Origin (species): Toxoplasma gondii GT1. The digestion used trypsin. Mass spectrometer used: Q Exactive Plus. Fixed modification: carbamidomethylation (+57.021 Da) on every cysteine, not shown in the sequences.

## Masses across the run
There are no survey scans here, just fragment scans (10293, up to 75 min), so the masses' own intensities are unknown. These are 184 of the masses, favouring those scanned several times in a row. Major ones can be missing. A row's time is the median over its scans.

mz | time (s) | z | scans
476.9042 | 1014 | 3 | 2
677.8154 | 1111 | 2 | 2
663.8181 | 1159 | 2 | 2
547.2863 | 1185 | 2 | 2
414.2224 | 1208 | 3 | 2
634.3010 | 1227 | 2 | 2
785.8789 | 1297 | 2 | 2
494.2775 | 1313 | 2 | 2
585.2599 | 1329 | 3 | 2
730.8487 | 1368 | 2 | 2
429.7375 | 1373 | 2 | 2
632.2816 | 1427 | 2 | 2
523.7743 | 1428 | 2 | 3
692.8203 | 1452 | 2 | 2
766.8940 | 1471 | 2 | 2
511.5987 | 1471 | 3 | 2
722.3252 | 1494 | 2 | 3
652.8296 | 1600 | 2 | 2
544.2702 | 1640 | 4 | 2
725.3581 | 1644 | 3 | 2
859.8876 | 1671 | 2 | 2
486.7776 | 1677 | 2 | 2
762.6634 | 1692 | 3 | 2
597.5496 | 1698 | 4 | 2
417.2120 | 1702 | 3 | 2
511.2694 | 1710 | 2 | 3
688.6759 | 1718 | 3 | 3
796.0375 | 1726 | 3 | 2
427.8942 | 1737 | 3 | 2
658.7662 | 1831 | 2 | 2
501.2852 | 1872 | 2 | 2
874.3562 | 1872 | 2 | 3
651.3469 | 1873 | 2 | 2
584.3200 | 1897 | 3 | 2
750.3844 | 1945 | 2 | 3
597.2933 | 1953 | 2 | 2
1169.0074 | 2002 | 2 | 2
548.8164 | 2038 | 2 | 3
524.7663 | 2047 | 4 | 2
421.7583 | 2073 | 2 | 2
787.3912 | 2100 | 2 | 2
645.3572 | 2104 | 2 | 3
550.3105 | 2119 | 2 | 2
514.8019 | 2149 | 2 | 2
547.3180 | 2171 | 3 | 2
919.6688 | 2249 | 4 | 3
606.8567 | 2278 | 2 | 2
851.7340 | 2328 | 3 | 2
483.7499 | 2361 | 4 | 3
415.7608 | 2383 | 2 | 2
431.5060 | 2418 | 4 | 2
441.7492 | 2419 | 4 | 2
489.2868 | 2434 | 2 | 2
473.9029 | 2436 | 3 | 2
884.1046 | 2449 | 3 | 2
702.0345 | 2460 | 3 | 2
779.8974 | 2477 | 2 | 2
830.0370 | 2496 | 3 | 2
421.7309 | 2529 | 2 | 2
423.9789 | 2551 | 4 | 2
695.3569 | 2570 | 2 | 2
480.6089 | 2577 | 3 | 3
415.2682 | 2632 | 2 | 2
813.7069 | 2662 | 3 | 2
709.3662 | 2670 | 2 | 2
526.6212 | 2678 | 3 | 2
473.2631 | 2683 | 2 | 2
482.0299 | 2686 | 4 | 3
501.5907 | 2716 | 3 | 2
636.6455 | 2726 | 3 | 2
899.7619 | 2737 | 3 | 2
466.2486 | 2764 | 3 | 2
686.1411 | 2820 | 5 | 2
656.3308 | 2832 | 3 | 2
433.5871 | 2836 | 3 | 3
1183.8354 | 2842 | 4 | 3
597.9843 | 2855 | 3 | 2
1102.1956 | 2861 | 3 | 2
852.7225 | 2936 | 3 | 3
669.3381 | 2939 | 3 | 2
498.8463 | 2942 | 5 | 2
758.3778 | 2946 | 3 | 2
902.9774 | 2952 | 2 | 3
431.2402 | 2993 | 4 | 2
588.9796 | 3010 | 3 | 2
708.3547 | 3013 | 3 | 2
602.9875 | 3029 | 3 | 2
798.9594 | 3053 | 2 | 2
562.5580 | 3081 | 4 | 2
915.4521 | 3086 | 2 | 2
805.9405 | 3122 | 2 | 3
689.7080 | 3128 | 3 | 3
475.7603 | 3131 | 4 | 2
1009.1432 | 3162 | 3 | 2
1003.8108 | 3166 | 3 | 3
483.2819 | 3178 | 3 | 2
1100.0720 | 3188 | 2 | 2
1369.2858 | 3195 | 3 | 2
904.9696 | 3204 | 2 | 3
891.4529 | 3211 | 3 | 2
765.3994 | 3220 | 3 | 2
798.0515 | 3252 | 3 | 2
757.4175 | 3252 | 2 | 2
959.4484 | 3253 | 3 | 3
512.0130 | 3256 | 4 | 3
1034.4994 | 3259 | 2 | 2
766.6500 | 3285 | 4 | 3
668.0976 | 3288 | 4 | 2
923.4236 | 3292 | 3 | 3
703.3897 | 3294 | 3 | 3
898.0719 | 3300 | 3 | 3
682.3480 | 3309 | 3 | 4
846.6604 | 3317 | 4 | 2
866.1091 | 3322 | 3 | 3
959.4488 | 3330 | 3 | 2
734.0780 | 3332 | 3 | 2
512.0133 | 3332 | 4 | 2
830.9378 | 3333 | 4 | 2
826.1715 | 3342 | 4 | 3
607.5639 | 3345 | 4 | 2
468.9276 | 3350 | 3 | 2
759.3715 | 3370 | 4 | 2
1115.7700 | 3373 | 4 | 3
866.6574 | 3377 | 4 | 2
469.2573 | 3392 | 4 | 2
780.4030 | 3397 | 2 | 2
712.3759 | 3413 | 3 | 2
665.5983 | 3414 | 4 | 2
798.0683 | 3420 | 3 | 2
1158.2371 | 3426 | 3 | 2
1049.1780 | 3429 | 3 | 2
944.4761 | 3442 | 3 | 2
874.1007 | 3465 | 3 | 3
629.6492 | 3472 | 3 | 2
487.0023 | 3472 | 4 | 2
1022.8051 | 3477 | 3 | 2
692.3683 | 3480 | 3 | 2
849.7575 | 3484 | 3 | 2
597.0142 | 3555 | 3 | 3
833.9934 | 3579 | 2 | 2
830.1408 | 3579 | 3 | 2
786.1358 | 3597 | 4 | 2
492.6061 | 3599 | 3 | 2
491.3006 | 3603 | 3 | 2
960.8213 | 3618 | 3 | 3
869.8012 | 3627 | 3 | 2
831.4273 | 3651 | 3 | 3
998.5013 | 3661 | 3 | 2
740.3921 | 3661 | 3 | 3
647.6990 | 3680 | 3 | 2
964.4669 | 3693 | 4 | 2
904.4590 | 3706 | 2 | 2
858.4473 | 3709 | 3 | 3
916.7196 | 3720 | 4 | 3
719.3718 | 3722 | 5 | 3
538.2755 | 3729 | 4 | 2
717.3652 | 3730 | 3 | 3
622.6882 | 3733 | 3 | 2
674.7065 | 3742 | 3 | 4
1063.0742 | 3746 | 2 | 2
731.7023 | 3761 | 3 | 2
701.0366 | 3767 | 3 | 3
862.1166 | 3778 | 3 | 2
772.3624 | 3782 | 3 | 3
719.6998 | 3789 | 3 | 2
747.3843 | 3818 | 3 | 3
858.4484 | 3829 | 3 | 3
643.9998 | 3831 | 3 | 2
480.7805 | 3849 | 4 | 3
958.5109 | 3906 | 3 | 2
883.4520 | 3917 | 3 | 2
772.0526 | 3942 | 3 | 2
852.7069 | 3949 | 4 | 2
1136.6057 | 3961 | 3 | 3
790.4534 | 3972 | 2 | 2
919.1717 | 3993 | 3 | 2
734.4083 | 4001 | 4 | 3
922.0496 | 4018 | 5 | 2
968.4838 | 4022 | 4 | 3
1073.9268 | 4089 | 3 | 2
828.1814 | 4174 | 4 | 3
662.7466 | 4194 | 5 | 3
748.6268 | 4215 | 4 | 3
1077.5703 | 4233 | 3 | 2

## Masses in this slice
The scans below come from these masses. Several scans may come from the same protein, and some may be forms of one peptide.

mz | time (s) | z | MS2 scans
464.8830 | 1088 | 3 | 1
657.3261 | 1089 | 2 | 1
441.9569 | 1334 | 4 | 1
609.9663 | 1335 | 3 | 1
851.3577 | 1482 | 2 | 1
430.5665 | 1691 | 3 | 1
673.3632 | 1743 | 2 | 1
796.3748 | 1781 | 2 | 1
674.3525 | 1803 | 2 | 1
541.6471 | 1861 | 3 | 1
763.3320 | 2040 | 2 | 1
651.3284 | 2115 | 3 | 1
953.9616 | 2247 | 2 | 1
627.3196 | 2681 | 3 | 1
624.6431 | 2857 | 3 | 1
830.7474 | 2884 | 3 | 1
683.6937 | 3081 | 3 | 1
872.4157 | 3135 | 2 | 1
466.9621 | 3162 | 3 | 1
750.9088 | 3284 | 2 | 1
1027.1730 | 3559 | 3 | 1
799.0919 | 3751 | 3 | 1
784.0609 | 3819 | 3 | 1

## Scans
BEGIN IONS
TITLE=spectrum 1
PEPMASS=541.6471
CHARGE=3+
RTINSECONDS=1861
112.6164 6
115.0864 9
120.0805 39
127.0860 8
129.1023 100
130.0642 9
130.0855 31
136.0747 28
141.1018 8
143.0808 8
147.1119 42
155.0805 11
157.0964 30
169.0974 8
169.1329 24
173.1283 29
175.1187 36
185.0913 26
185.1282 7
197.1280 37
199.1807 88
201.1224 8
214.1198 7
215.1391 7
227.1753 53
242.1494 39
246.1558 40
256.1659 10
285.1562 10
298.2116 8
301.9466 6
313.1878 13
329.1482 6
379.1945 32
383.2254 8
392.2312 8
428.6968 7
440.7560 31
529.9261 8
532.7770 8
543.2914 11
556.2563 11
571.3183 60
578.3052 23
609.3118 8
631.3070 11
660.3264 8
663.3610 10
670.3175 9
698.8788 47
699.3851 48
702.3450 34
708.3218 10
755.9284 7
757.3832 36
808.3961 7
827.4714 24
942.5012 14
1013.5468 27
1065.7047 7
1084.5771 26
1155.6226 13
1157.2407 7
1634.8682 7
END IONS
Assignment: ILAAVAAADKQPVEAR
Reliability: 0.99
Runners-up: none in contention
Ion assignments: 175.1187 y1 | 199.1807 a2 | 214.1198 AAA internal | 227.1753 b2 | 242.1494 AAV internal | 246.1558 y2 | 256.1659 LAA internal | 298.2116 b3 | 313.1878 AAVA internal | 571.3183 y5 | 578.3052 y11++ | 663.3610 y13++ | 698.8788 y14++ | 699.3851 y6 | 827.4714 y7 | 942.5012 y8 | 1013.5468 y9 | 1084.5771 y10

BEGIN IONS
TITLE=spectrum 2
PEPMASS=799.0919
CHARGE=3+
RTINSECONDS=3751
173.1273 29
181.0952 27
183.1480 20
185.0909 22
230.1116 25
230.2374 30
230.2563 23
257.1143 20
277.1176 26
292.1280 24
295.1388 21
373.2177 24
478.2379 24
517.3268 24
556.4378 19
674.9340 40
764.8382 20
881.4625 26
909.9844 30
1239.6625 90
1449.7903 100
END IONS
Assignment: QTTFVGPTNPIFDELFALEKK
Reliability: 0.90
Runners-up: none in contention
Ion assignments: 230.1116 b2 | 478.2379 b4 | 517.3268 y4 | 881.4625 y15++ | 909.9844 y16++ | 1239.6625 y10 | 1449.7903 y12

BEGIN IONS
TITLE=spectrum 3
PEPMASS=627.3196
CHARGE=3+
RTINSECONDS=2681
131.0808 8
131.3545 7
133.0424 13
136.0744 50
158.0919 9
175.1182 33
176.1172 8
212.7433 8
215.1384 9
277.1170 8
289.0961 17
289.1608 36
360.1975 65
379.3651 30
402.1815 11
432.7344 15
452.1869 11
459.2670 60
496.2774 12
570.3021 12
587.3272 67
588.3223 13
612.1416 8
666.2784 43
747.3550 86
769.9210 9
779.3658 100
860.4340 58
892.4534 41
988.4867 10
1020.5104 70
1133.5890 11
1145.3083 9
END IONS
Assignment: DQAHVDLLQLCQVAGGR
Reliability: 0.99
Runners-up: none in contention
Ion assignments: 133.0424 Imm-C(cam) | 158.0919 y1-NH3 | 175.1182 y1 | 289.0961 CQ internal | 289.1608 y3 | 360.1975 y4 | 402.1815 QLC internal | 452.1869 b4 | 459.2670 y5 | 570.3021 y6-NH3 | 587.3272 y6 | 666.2784 b6 | 747.3550 y7 | 779.3658 b7 | 860.4340 y8 | 892.4534 b8 | 988.4867 y9 | 1020.5104 b9 | 1133.5890 b10

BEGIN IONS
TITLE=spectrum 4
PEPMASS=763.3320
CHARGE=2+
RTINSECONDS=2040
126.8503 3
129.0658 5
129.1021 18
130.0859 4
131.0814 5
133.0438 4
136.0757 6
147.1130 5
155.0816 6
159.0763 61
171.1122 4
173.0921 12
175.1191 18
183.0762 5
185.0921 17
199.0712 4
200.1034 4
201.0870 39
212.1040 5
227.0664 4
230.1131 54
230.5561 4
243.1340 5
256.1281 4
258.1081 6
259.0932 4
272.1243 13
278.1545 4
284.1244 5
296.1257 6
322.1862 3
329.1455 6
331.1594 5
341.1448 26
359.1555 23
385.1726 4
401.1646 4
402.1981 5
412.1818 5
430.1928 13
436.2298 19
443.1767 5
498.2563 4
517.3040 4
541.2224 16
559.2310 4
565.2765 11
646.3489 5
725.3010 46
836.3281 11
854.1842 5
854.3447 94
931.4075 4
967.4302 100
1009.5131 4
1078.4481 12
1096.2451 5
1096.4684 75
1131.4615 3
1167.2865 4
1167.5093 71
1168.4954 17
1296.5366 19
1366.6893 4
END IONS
Assignment: TGAEAELECENFR
Reliability: 0.99
Runners-up: none in contention
Ion assignments: 129.0658 GA internal | 131.0814 a2 | 133.0438 Imm-C(cam) | 159.0763 b2 | 173.0921 AE-CO internal | 175.1191 y1 | 183.0762 AE-H2O internal | 201.0870 AE internal | 212.1040 b3-H2O | 230.1131 b3 | 243.1340 EL internal | 258.1081 GAE internal | 272.1243 AEA internal | 322.1862 y2 | 329.1455 GAEA internal | 331.1594 a4 | 341.1448 b4-H2O | 359.1555 b4 | 401.1646 AEAE internal | 402.1981 a5 | 412.1818 b5-H2O | 430.1928 b5 | 436.2298 y3 | 541.2224 b6-H2O | 559.2310 b6 | 565.2765 y4 | 725.3010 y5 | 836.3281 y6-H2O | 854.3447 y6 | 967.4302 y7 | 1096.4684 y8 | 1167.5093 y9 | 1296.5366 y10

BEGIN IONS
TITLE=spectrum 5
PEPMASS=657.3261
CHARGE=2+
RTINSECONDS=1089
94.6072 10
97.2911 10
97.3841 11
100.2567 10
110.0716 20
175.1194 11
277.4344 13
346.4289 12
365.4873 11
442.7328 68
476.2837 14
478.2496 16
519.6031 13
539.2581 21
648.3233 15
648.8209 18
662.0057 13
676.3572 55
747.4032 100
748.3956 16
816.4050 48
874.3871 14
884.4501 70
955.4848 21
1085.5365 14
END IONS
Assignment: GTAEAHAAETVTR
Reliability: 0.99
Runners-up: none in contention
Ion assignments: 110.0716 Imm-H | 175.1194 y1 | 442.7328 y8++ | 476.2837 y4 | 478.2496 y9++ | 648.3233 parent-H2O++ | 648.8209 parent-NH3++ | 676.3572 y6 | 747.4032 y7 | 884.4501 y8 | 955.4848 y9

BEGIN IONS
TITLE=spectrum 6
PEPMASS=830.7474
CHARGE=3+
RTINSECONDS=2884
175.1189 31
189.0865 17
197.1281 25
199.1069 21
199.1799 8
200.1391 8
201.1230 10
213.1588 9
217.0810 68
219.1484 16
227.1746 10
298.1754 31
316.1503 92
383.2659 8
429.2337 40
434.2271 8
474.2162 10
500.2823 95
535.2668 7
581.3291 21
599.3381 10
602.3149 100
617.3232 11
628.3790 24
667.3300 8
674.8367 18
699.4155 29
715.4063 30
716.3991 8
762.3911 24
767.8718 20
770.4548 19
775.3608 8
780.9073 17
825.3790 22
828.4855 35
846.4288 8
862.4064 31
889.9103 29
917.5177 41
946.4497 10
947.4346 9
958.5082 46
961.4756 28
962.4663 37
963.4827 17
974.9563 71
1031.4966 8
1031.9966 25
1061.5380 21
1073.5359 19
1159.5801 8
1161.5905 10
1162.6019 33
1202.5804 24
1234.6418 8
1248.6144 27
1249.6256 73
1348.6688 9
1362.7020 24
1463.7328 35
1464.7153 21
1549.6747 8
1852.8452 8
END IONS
Assignment: SEVLLGLEDADDGCVFAAKPVER
Reliability: 0.99
Runners-up: none in contention
Ion assignments: 175.1189 y1 | 189.0865 a2 | 197.1281 PV internal | 199.1799 LL-CO internal | 200.1391 AK internal | 213.1588 VL internal | 217.0810 b2 | 227.1746 LL internal | 316.1503 b3 | 383.2659 VLLG internal | 429.2337 b4 | 500.2823 y4 | 581.3291 b6-H2O | 599.3381 b6 | 617.3232 y11++ | 628.3790 y5 | 674.8367 y12++ | 699.4155 y6 | 767.8718 y14++ | 770.4548 y7 | 825.3790 y15++ | 889.9103 y16++ | 917.5177 y8 | 946.4497 y17++ | 974.9563 y18++ | 1031.4966 y19++ | 1159.5801 y10-NH3 | 1348.6688 y12

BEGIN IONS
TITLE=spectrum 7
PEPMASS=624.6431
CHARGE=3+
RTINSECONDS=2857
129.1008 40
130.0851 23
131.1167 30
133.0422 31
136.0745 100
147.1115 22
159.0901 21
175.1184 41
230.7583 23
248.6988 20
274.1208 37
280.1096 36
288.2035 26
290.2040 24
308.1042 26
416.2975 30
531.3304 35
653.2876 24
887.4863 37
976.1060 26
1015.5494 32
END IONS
Assignment: LCCFYLQNLEDLRK
Reliability: 0.90
Runners-up: none in contention
Ion assignments: 129.1008 y1-H2O | 130.0851 y1-NH3 | 133.0422 Imm-C(cam) | 136.0745 Imm-Y | 147.1115 y1 | 274.1208 b2 | 280.1096 CF-CO internal | 308.1042 CF internal | 416.2975 y3 | 531.3304 y4 | 887.4863 y7 | 1015.5494 y8

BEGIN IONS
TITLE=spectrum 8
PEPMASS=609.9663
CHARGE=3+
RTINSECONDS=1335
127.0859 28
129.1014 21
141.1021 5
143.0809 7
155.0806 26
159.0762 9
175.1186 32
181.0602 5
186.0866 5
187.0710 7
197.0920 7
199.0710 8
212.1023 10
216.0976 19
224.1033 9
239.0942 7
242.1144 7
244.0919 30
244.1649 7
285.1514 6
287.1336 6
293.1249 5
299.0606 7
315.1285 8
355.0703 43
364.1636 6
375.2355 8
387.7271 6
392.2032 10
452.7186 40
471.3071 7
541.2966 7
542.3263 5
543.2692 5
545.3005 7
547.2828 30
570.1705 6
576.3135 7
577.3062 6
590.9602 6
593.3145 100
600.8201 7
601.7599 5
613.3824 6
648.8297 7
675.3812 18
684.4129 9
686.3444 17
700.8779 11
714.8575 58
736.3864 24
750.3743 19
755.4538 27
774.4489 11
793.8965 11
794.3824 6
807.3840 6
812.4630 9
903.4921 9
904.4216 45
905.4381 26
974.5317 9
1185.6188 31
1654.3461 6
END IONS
Assignment: GPSSAGGEPNAEVKGDVTR
Reliability: 0.99
Runners-up: none in contention
Ion assignments: 127.0859 a2 | 155.0806 b2 | 159.0762 SA internal | 175.1186 y1 | 186.0866 NA internal | 187.0710 GE internal | 212.1023 PN internal | 216.0976 SAG internal | 224.1033 b3-H2O | 242.1144 b3 | 244.0919 GGE internal | 315.1285 NAE internal | 375.2355 y3 | 387.7271 y7++ | 547.2828 y5 | 590.9602 y18+++ | 593.3145 y11++ | 648.8297 y12-H2O++ | 675.3812 y6 | 686.3444 y13++ | 714.8575 y14++ | 750.3743 y15++ | 774.4489 y7 | 793.8965 y16++ | 903.4921 y8 | 974.5317 y9 | 1185.6188 y11
Looks chimeric with: AASQATSEQTVAAAAPAKR (3+), giving 143.0809 b2 | 471.3071 y4 | 613.3824 y6 | 684.4129 y7 | 755.4538 y8

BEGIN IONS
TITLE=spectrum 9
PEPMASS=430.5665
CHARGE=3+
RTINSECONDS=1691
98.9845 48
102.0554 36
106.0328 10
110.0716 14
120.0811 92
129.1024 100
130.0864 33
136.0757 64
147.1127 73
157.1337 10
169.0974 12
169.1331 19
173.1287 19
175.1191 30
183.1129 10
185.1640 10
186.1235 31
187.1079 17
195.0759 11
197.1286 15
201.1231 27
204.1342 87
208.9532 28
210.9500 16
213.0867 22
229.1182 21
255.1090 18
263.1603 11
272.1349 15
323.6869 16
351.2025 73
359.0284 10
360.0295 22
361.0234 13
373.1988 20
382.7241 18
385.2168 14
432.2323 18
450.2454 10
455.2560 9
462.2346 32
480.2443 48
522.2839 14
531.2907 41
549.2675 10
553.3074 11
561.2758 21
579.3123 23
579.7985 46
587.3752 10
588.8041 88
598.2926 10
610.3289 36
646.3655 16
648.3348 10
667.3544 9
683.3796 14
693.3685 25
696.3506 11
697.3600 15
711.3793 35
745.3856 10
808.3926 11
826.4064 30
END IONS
Assignment: IDRPAGTVEFGK
Reliability: 0.99
Runners-up: none in contention
Ion assignments: 102.0554 Imm-E | 120.0811 Imm-F | 129.1024 y1-H2O | 130.0864 y1-NH3 | 147.1127 y1 | 169.0974 PA internal | 186.1235 y2-H2O | 187.1079 y2-NH3 | 201.1231 a2 | 204.1342 y2 | 229.1182 b2 | 272.1349 DR internal | 351.2025 y3 | 385.2168 b3 | 462.2346 y4-H2O | 480.2443 y4 | 522.2839 y10-H2O++ | 531.2907 y10++ | 553.3074 b5 | 579.3123 y5 | 579.7985 y11-H2O++ | 588.8041 y11++ | 610.3289 b6 | 683.3796 a7 | 693.3685 b7-H2O | 711.3793 b7

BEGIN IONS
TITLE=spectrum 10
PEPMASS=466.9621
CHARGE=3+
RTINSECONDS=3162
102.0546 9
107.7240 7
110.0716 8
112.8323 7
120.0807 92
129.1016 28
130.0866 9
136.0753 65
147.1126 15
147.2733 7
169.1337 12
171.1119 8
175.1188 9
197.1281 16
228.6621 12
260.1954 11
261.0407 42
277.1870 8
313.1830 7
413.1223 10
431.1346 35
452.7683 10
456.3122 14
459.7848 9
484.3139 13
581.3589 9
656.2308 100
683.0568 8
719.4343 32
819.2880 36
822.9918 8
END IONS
Assignment: LKEIPVFAQLLK
Reliability: 0.90
Runners-up: none in contention
Ion assignments: 102.0546 Imm-E | 120.0807 Imm-F | 129.1016 y1-H2O | 130.0866 y1-NH3 | 147.1126 y1 | 260.1954 y2 | 313.1830 AQL internal | 456.3122 a4 | 484.3139 b4 | 581.3589 b5 | 719.4343 y6

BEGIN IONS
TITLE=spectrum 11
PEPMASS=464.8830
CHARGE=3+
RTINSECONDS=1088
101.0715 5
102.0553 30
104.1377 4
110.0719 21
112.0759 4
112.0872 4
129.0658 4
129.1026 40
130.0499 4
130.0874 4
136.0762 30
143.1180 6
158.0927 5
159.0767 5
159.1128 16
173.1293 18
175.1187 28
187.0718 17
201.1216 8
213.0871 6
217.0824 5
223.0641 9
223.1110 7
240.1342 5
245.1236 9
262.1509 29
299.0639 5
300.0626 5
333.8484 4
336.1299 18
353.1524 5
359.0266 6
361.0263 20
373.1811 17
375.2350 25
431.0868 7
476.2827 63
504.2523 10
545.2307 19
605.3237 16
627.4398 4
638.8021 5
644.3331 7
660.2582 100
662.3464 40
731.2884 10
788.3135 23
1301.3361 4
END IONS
Assignment: RTDGDDAGETLSR
Reliability: 0.99
Runners-up: none in contention
Ion assignments: 101.0715 AG-CO internal | 102.0553 Imm-E | 112.0872 Imm-R-NH3 | 129.0658 AG internal | 158.0927 y1-NH3 | 159.0767 DA-CO internal | 173.1293 LS-CO internal | 175.1187 y1 | 187.0718 DA internal | 201.1216 LS internal | 217.0824 TD internal | 245.1236 y2-NH3 | 262.1509 y2 | 373.1811 b3 | 375.2350 y3 | 476.2827 y4 | 545.2307 b5 | 605.3237 y5 | 644.3331 y6-H2O | 660.2582 b6 | 662.3464 y6 | 731.2884 b7 | 788.3135 b8

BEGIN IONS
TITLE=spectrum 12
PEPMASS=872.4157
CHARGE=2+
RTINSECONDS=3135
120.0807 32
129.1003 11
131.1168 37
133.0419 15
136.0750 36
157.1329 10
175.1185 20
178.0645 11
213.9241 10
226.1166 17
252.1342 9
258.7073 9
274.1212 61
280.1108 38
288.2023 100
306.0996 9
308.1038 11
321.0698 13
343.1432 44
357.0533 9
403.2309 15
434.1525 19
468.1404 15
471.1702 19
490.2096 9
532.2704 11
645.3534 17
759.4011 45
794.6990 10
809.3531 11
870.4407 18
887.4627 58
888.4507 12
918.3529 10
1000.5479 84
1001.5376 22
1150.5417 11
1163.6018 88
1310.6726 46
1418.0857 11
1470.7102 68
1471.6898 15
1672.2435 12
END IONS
Against scan 7, this peptide measures about 128.09 Da lighter. The peaks in common include scan 7's b2. Moved by the same mass: scan 7's y3 to 288.2023 (y2 here), y4 to 403.2309 (y3 here), y7 to 759.4011 (y6 here), y8 to 887.4627 (y7 here).
Assignment: LCCFYLQNLEDLR
Reliability: 0.99
Runners-up: none in contention
Ion assignments: 120.0807 Imm-F | 133.0419 Imm-C(cam) | 136.0750 Imm-Y | 175.1185 y1 | 274.1212 b2 | 280.1108 CF-CO internal | 288.2023 y2 | 308.1038 CF internal | 321.0698 CC internal | 403.2309 y3 | 434.1525 b3 | 471.1702 CFY internal | 532.2704 y4 | 645.3534 y5 | 759.4011 y6 | 870.4407 y7-NH3 | 887.4627 y7 | 1000.5479 y8 | 1163.6018 y9 | 1310.6726 y10 | 1470.7102 y11

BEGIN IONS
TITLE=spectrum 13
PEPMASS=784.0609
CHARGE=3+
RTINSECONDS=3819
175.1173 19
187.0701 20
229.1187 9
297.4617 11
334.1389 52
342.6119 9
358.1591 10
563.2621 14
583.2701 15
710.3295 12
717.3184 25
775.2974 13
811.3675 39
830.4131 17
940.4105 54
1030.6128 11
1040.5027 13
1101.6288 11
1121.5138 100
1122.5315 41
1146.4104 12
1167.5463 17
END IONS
Assignment: IDEAATILQEVQVETFGAMER
Reliability: 0.90
Runners-up: none in contention
Ion assignments: 175.1173 y1 | 229.1187 b2 | 358.1591 b3 | 563.2621 y5 | 583.2701 b6-H2O | 710.3295 y6 | 811.3675 y7 | 940.4105 y8 | 1167.5463 y10

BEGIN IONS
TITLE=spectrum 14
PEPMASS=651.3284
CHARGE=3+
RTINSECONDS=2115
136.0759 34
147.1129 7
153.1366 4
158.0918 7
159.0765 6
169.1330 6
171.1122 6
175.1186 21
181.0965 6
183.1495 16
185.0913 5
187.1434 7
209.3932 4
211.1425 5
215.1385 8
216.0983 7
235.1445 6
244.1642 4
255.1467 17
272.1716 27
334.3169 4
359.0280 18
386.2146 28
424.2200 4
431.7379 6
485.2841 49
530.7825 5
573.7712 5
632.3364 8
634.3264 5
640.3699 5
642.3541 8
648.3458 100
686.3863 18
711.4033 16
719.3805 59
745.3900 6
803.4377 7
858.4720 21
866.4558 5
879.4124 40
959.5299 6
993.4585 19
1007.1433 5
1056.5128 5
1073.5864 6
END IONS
Assignment: LPSKDVAFTNCAYVNPR
Reliability: 0.99
Runners-up: none in contention
Ion assignments: 136.0759 Imm-Y | 158.0918 y1-NH3 | 171.1122 VA internal | 175.1186 y1 | 183.1495 a2 | 185.0913 PS internal | 211.1425 b2 | 216.0983 TN internal | 255.1467 y2-NH3 | 272.1716 y2 | 386.2146 y3 | 485.2841 y4 | 640.3699 b6 | 648.3458 y5 | 711.4033 b7 | 719.3805 y6 | 858.4720 b8 | 879.4124 y7 | 959.5299 b9 | 993.4585 y8

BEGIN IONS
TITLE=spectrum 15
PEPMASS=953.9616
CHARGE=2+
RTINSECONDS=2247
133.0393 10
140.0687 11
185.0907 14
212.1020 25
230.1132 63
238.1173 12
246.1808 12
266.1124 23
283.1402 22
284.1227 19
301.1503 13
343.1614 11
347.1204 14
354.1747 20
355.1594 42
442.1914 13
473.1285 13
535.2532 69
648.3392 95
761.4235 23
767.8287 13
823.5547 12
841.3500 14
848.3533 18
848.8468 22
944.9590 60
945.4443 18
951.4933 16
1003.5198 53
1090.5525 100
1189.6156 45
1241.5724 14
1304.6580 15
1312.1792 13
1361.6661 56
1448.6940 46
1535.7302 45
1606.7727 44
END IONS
Assignment: QTAASSGDVSGNAILCEVK
Reliability: 0.99
Runners-up: none in contention
Ion assignments: 212.1020 b2-H2O | 230.1132 b2 | 246.1808 y2 | 283.1402 b3-H2O | 284.1227 b3-NH3 | 301.1503 b3 | 347.1204 SSGD internal | 354.1747 b4-H2O | 355.1594 b4-NH3 | 442.1914 b5-NH3 | 535.2532 y4 | 648.3392 y5 | 761.4235 y6 | 944.9590 parent-H2O++ | 945.4443 parent-NH3++ | 1003.5198 y9 | 1090.5525 y10 | 1189.6156 y11 | 1241.5724 b14-H2O | 1304.6580 y12 | 1361.6661 y13 | 1448.6940 y14 | 1535.7302 y15 | 1606.7727 y16

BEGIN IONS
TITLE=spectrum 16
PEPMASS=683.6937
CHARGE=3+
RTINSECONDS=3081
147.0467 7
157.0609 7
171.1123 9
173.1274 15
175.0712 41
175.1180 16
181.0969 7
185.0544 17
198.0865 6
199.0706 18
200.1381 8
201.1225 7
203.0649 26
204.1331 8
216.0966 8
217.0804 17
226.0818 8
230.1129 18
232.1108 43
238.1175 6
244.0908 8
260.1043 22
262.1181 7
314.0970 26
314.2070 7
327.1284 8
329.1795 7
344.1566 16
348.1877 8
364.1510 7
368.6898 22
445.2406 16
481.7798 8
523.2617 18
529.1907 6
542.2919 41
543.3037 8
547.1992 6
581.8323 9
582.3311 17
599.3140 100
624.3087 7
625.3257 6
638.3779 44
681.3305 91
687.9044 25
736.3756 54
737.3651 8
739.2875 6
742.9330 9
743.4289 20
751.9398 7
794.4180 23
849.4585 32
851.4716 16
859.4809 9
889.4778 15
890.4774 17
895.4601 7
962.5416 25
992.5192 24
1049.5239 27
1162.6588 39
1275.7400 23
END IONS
Assignment: DSENTQVLSILLHGPPGSGK
Reliability: 0.99
Runners-up: none in contention
Ion assignments: 173.1274 LS-CO internal | 175.0712 a2 | 185.0544 b2-H2O | 198.0865 NT-H2O internal | 199.0706 SE-H2O internal | 201.1225 LS internal | 203.0649 b2 | 204.1331 y2 | 216.0966 NT internal | 217.0804 SE internal | 226.0818 EN-H2O internal | 230.1129 TQ internal | 244.0908 EN internal | 314.0970 b3-H2O | 314.2070 LSI internal | 329.1795 TQV internal | 344.1566 NTQ internal | 348.1877 y4 | 368.6898 y8++ | 445.2406 y5 | 481.7798 y10++ | 529.1907 b5-H2O | 542.2919 y6 | 547.1992 b5 | 581.8323 y12++ | 599.3140 y7 | 638.3779 y13++ | 687.9044 y14++ | 736.3756 y8 | 742.9330 y15-H2O++ | 743.4289 y15-NH3++ | 751.9398 y15++ | 849.4585 y9 | 859.4809 y17++ | 962.5416 y10 | 1162.6588 y12 | 1275.7400 y13
Looks chimeric with: CVMSNFNFGPTLGTGSFGR (3+), giving 175.1180 y1 | 260.1043 b2 | 523.2617 y5 | 624.3087 y6 | 681.3305 y7 | 739.2875 b6 | 794.4180 y8 | 895.4601 y9 | 992.5192 y10

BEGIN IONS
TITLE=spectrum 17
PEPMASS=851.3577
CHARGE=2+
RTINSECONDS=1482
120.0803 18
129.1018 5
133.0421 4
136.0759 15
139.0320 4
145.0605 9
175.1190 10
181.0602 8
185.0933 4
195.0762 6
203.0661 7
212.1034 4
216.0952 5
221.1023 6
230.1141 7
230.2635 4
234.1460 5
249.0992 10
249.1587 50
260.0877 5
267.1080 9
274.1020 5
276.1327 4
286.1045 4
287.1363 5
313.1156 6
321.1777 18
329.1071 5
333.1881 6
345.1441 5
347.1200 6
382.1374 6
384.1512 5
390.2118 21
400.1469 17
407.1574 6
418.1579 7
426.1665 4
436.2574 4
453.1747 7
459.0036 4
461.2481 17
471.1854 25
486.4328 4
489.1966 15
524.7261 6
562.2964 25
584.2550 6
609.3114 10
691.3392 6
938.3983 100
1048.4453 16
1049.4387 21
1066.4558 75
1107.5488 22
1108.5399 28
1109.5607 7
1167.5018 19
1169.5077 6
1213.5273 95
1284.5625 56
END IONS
Assignment: GSDSAAFQSCETAGGTR
Reliability: 0.99
Runners-up: none in contention
Ion assignments: 120.0803 Imm-F | 133.0421 Imm-C(cam) | 145.0605 b2 | 175.1190 y1 | 203.0661 SD internal | 212.1034 SAA-H2O internal | 230.1141 SAA internal | 260.0877 b3 | 274.1020 DSA internal | 276.1327 FQ internal | 287.1363 TAGG internal | 329.1071 b4-H2O | 333.1881 y3 | 347.1200 b4 | 390.2118 y4 | 400.1469 b5-H2O | 418.1579 b5 | 461.2481 y5 | 471.1854 b6-H2O | 489.1966 b6 | 524.7261 y10-H2O++ | 562.2964 y6 | 691.3392 y7 | 938.3983 y9 | 1048.4453 y10-H2O | 1049.4387 y10-NH3 | 1066.4558 y10 | 1213.5273 y11 | 1284.5625 y12

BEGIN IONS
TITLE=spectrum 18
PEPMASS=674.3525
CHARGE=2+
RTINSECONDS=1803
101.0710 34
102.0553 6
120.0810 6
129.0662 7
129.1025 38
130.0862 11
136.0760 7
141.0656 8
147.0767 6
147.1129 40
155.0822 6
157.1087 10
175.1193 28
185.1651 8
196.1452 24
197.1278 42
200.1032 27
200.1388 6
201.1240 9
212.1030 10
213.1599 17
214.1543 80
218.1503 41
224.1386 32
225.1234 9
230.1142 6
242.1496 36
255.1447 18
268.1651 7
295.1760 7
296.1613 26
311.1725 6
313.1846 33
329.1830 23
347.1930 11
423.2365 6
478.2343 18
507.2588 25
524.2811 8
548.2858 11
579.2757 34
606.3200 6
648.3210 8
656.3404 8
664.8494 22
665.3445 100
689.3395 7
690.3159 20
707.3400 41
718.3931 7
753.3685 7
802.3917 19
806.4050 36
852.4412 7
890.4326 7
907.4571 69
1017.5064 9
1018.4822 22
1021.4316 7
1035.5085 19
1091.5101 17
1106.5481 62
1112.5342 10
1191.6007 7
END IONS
Assignment: QLAQTVQTMEAK
Reliability: 0.99
Runners-up: none in contention
Ion assignments: 101.0710 a1 | 102.0553 Imm-E | 129.1025 y1-H2O | 130.0862 y1-NH3 | 147.1129 y1 | 200.1032 AQ internal | 200.1388 y2-H2O | 201.1240 y2-NH3 | 212.1030 QT-H2O internal | 214.1543 a2 | 218.1503 y2 | 224.1386 b2-H2O | 225.1234 b2-NH3 | 230.1142 QT internal | 242.1496 b2 | 295.1760 b3-H2O | 296.1613 b3-NH3 | 313.1846 b3 | 329.1830 y3-H2O | 347.1930 y3 | 423.2365 b4-H2O | 478.2343 y4 | 524.2811 b5-H2O | 579.2757 y5 | 665.3445 parent-H2O++ | 690.3159 y6-NH3 | 707.3400 y6 | 806.4050 y7 | 890.4326 y8-NH3 | 907.4571 y8 | 1017.5064 y9-H2O | 1018.4822 y9-NH3 | 1035.5085 y9 | 1106.5481 y10 | 1112.5342 b10-H2O

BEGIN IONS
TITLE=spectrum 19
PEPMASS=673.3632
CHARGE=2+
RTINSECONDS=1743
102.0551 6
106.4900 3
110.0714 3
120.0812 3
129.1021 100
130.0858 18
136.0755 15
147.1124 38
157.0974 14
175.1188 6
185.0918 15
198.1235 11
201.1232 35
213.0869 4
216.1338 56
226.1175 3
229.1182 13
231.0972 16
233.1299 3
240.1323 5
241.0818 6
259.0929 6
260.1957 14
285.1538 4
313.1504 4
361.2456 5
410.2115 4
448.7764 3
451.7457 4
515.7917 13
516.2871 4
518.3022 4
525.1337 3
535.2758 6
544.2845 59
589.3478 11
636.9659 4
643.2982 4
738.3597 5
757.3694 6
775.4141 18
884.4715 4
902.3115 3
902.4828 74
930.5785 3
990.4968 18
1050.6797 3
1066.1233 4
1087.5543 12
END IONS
Assignment: DLSKPTDVETIK
Reliability: 0.99
Runners-up: none in contention
Ion assignments: 102.0551 Imm-E | 129.1021 y1-H2O | 130.0858 y1-NH3 | 147.1124 y1 | 201.1232 a2 | 229.1182 b2 | 260.1957 y2 | 361.2456 y3 | 451.7457 y8++ | 515.7917 y9++ | 589.3478 y5 | 757.3694 b7 | 884.4715 y8-H2O | 902.4828 y8

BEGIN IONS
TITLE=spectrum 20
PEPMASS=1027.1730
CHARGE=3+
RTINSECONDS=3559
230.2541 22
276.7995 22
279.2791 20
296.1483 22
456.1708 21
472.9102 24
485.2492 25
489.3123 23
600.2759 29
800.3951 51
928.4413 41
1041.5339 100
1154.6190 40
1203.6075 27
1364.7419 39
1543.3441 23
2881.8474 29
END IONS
Assignment: STTLANDPCVEALGGDNPLLIQTVDFYR
Reliability: 0.90
Runners-up: none in contention
Ion assignments: 485.2492 y3 | 600.2759 y4 | 800.3951 y6 | 928.4413 y7 | 1041.5339 y8 | 1154.6190 y9 | 1364.7419 y11

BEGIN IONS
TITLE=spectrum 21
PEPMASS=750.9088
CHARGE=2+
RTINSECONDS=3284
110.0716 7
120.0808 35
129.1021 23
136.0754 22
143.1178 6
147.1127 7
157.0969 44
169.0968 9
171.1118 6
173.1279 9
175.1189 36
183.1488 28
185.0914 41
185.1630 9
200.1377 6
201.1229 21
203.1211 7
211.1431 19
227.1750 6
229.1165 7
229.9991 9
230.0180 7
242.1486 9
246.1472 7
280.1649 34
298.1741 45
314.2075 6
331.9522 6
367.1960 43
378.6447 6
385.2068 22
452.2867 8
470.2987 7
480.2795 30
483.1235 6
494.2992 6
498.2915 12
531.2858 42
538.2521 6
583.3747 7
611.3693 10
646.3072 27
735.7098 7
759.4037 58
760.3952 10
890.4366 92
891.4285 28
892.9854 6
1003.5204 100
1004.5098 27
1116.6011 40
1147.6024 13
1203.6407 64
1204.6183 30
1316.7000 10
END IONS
Assignment: SPLSLLMIDNIER
Reliability: 0.99
Runners-up: none in contention
Ion assignments: 157.0969 a2 | 173.1279 LS-CO internal | 175.1189 y1 | 183.1488 PL-CO internal | 185.0914 b2 | 201.1229 LS internal | 211.1431 PL internal | 227.1750 LL internal | 229.1165 ID internal | 280.1649 b3-H2O | 298.1741 b3 | 314.2075 LSL internal | 367.1960 b4-H2O | 385.2068 b4 | 470.2987 a5 | 480.2795 b5-H2O | 498.2915 b5 | 531.2858 y4 | 583.3747 a6 | 611.3693 b6 | 646.3072 y5 | 759.4037 y6 | 890.4366 y7 | 1003.5204 y8 | 1116.6011 y9 | 1203.6407 y10 | 1316.7000 y11

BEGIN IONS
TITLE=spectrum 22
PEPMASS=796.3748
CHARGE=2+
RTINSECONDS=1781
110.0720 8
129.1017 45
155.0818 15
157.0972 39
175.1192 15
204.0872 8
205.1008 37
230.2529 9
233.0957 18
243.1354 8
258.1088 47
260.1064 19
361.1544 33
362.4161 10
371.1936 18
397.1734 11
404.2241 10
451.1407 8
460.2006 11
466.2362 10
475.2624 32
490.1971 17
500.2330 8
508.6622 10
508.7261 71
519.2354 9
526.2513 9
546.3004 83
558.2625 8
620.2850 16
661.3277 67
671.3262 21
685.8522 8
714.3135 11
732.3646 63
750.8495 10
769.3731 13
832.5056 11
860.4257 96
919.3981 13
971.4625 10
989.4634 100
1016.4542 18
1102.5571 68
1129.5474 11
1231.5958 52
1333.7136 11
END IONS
Assignment: TMQELEQADAAQTR
Reliability: 0.99
Runners-up: none in contention
Ion assignments: 175.1192 y1 | 205.1008 a2 | 233.0957 b2 | 243.1354 EL internal | 258.1088 QE internal | 260.1064 MQ internal | 361.1544 b3 | 371.1936 QEL internal | 404.2241 y3 | 475.2624 y4 | 490.1971 b4 | 500.2330 QELE internal | 546.3004 y5 | 661.3277 y6 | 671.3262 y12-H2O++ | 714.3135 b6-H2O | 732.3646 y7 | 860.4257 y8 | 971.4625 y9-H2O | 989.4634 y9 | 1102.5571 y10 | 1231.5958 y11
Looks chimeric with: SPPPSPPPTESAPGAPPSDTPSCR (3+), giving 519.2354 y4 | 620.2850 y5 | 919.3981 y8 | 1016.4542 y9

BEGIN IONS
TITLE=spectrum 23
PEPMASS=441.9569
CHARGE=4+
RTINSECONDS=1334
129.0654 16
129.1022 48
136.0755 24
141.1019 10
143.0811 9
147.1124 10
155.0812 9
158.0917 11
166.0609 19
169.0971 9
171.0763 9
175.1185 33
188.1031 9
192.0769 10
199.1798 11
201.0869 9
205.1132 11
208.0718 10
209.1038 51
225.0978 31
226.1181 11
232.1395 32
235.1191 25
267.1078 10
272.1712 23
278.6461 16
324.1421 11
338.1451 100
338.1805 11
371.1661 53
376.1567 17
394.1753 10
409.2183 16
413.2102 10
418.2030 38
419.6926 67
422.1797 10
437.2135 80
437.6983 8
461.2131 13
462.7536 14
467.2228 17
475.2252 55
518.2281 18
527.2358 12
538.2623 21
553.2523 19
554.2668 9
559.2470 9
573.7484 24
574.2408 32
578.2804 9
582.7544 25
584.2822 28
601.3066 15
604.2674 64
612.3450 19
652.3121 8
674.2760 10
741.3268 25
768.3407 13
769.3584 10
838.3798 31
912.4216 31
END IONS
Assignment: AHEVFQNTPHEGGEGR
Reliability: 0.99
Runners-up: none in contention
Ion assignments: 158.0917 y1-NH3 | 175.1185 y1 | 209.1038 b2 | 232.1395 y2 | 235.1191 PH internal | 267.1078 HE internal | 338.1451 b3 | 371.1661 y7++ | 409.2183 a4 | 418.2030 y4 | 419.6926 y8++ | 437.2135 b4 | 437.6983 parent-NH3++++ | 461.2131 y9-H2O++ | 475.2252 y5 | 518.2281 y10-H2O++ | 527.2358 y10++ | 582.7544 y11-NH3++ | 584.2822 b5 | 604.2674 y6 | 741.3268 y7 | 838.3798 y8

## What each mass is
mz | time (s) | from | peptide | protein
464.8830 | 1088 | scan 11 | RTDGDDAGETLSR | Selenide, water dikinase (S7UU79)
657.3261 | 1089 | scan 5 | GTAEAHAAETVTR | Selenide, water dikinase (S7UU79)
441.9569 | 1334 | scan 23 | AHEVFQNTPHEGGEGR | Putative 26s proteasome subunit p55 (A0A125YZG8)
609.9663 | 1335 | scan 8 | GPSSAGGEPNAEVKGDVTR | Selenide, water dikinase (S7UU79)
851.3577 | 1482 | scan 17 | GSDSAAFQSCETAGGTR | Selenide, water dikinase (S7UU79)
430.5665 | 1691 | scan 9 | IDRPAGTVEFGK | Putative 26s proteasome subunit p55 (A0A125YZG8)
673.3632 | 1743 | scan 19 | DLSKPTDVETIK | Vesicle-fusing ATPase (A0A125YPA5)
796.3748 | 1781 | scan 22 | TMQELEQADAAQTR | Selenide, water dikinase (S7UU79)
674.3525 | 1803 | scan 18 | QLAQTVQTMEAK | Putative 26s proteasome subunit p55 (A0A125YZG8)
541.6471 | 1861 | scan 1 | ILAAVAAADKQPVEAR | Selenide, water dikinase (S7UU79)
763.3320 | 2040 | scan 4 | TGAEAELECENFR | Selenide, water dikinase (S7UU79)
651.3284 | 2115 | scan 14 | LPSKDVAFTNCAYVNPR | Vesicle-fusing ATPase (A0A125YPA5)
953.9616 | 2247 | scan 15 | QTAASSGDVSGNAILCEVK | Vesicle-fusing ATPase (A0A125YPA5)
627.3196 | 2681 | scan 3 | DQAHVDLLQLCQVAGGR | Selenide, water dikinase (S7UU79)
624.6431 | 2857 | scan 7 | LCCFYLQNLEDLRK | Putative 26s proteasome subunit p55 (A0A125YZG8)
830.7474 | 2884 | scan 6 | SEVLLGLEDADDGCVFAAKPVER | Selenide, water dikinase (S7UU79)
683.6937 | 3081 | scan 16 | DSENTQVLSILLHGPPGSGK | Vesicle-fusing ATPase (A0A125YPA5)
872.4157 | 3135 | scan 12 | LCCFYLQNLEDLR | Putative 26s proteasome subunit p55 (A0A125YZG8)
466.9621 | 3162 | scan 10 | LKEIPVFAQLLK | Putative 26s proteasome subunit p55 (A0A125YZG8)
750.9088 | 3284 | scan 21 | SPLSLLMIDNIER | Vesicle-fusing ATPase (A0A125YPA5)
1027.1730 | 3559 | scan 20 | STTLANDPCVEALGGDNPLLIQTVDFYR | Selenide, water dikinase (S7UU79)
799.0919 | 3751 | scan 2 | QTTFVGPTNPIFDELFALEKK | Putative 26s proteasome subunit p55 (A0A125YZG8)
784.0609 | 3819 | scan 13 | IDEAATILQEVQVETFGAMER | Putative 26s proteasome subunit p55 (A0A125YZG8)

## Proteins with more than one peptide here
- Scans 1, 3, 4, 5, 6, 8, 11, 17, 20 and 22: 10 peptides of Selenide, water dikinase (TGGT1_280560, S7UU79). These scans cover residues 73-89, 232-244, 439-451, 522-534, 632-667, 753-766, 831-853, 870-897 and 1106-1121 of its 1298 residues.
- Scans 2, 7, 9, 10, 12, 13, 18 and 23: 8 peptides of Putative 26s proteasome subunit p55 (TGGT1_261210, A0A125YZG8). These scans cover residues 44-64, 77-90, 181-201, 308-319, 321-332, 352-367 and 423-434 of its 485 residues.
- Scans 14, 15, 16, 19 and 21: 5 peptides of Vesicle-fusing ATPase (TGGT1_318510, A0A125YPA5). These scans cover residues 10-26, 33-51, 463-474, 529-548 and 594-606 of its 751 residues.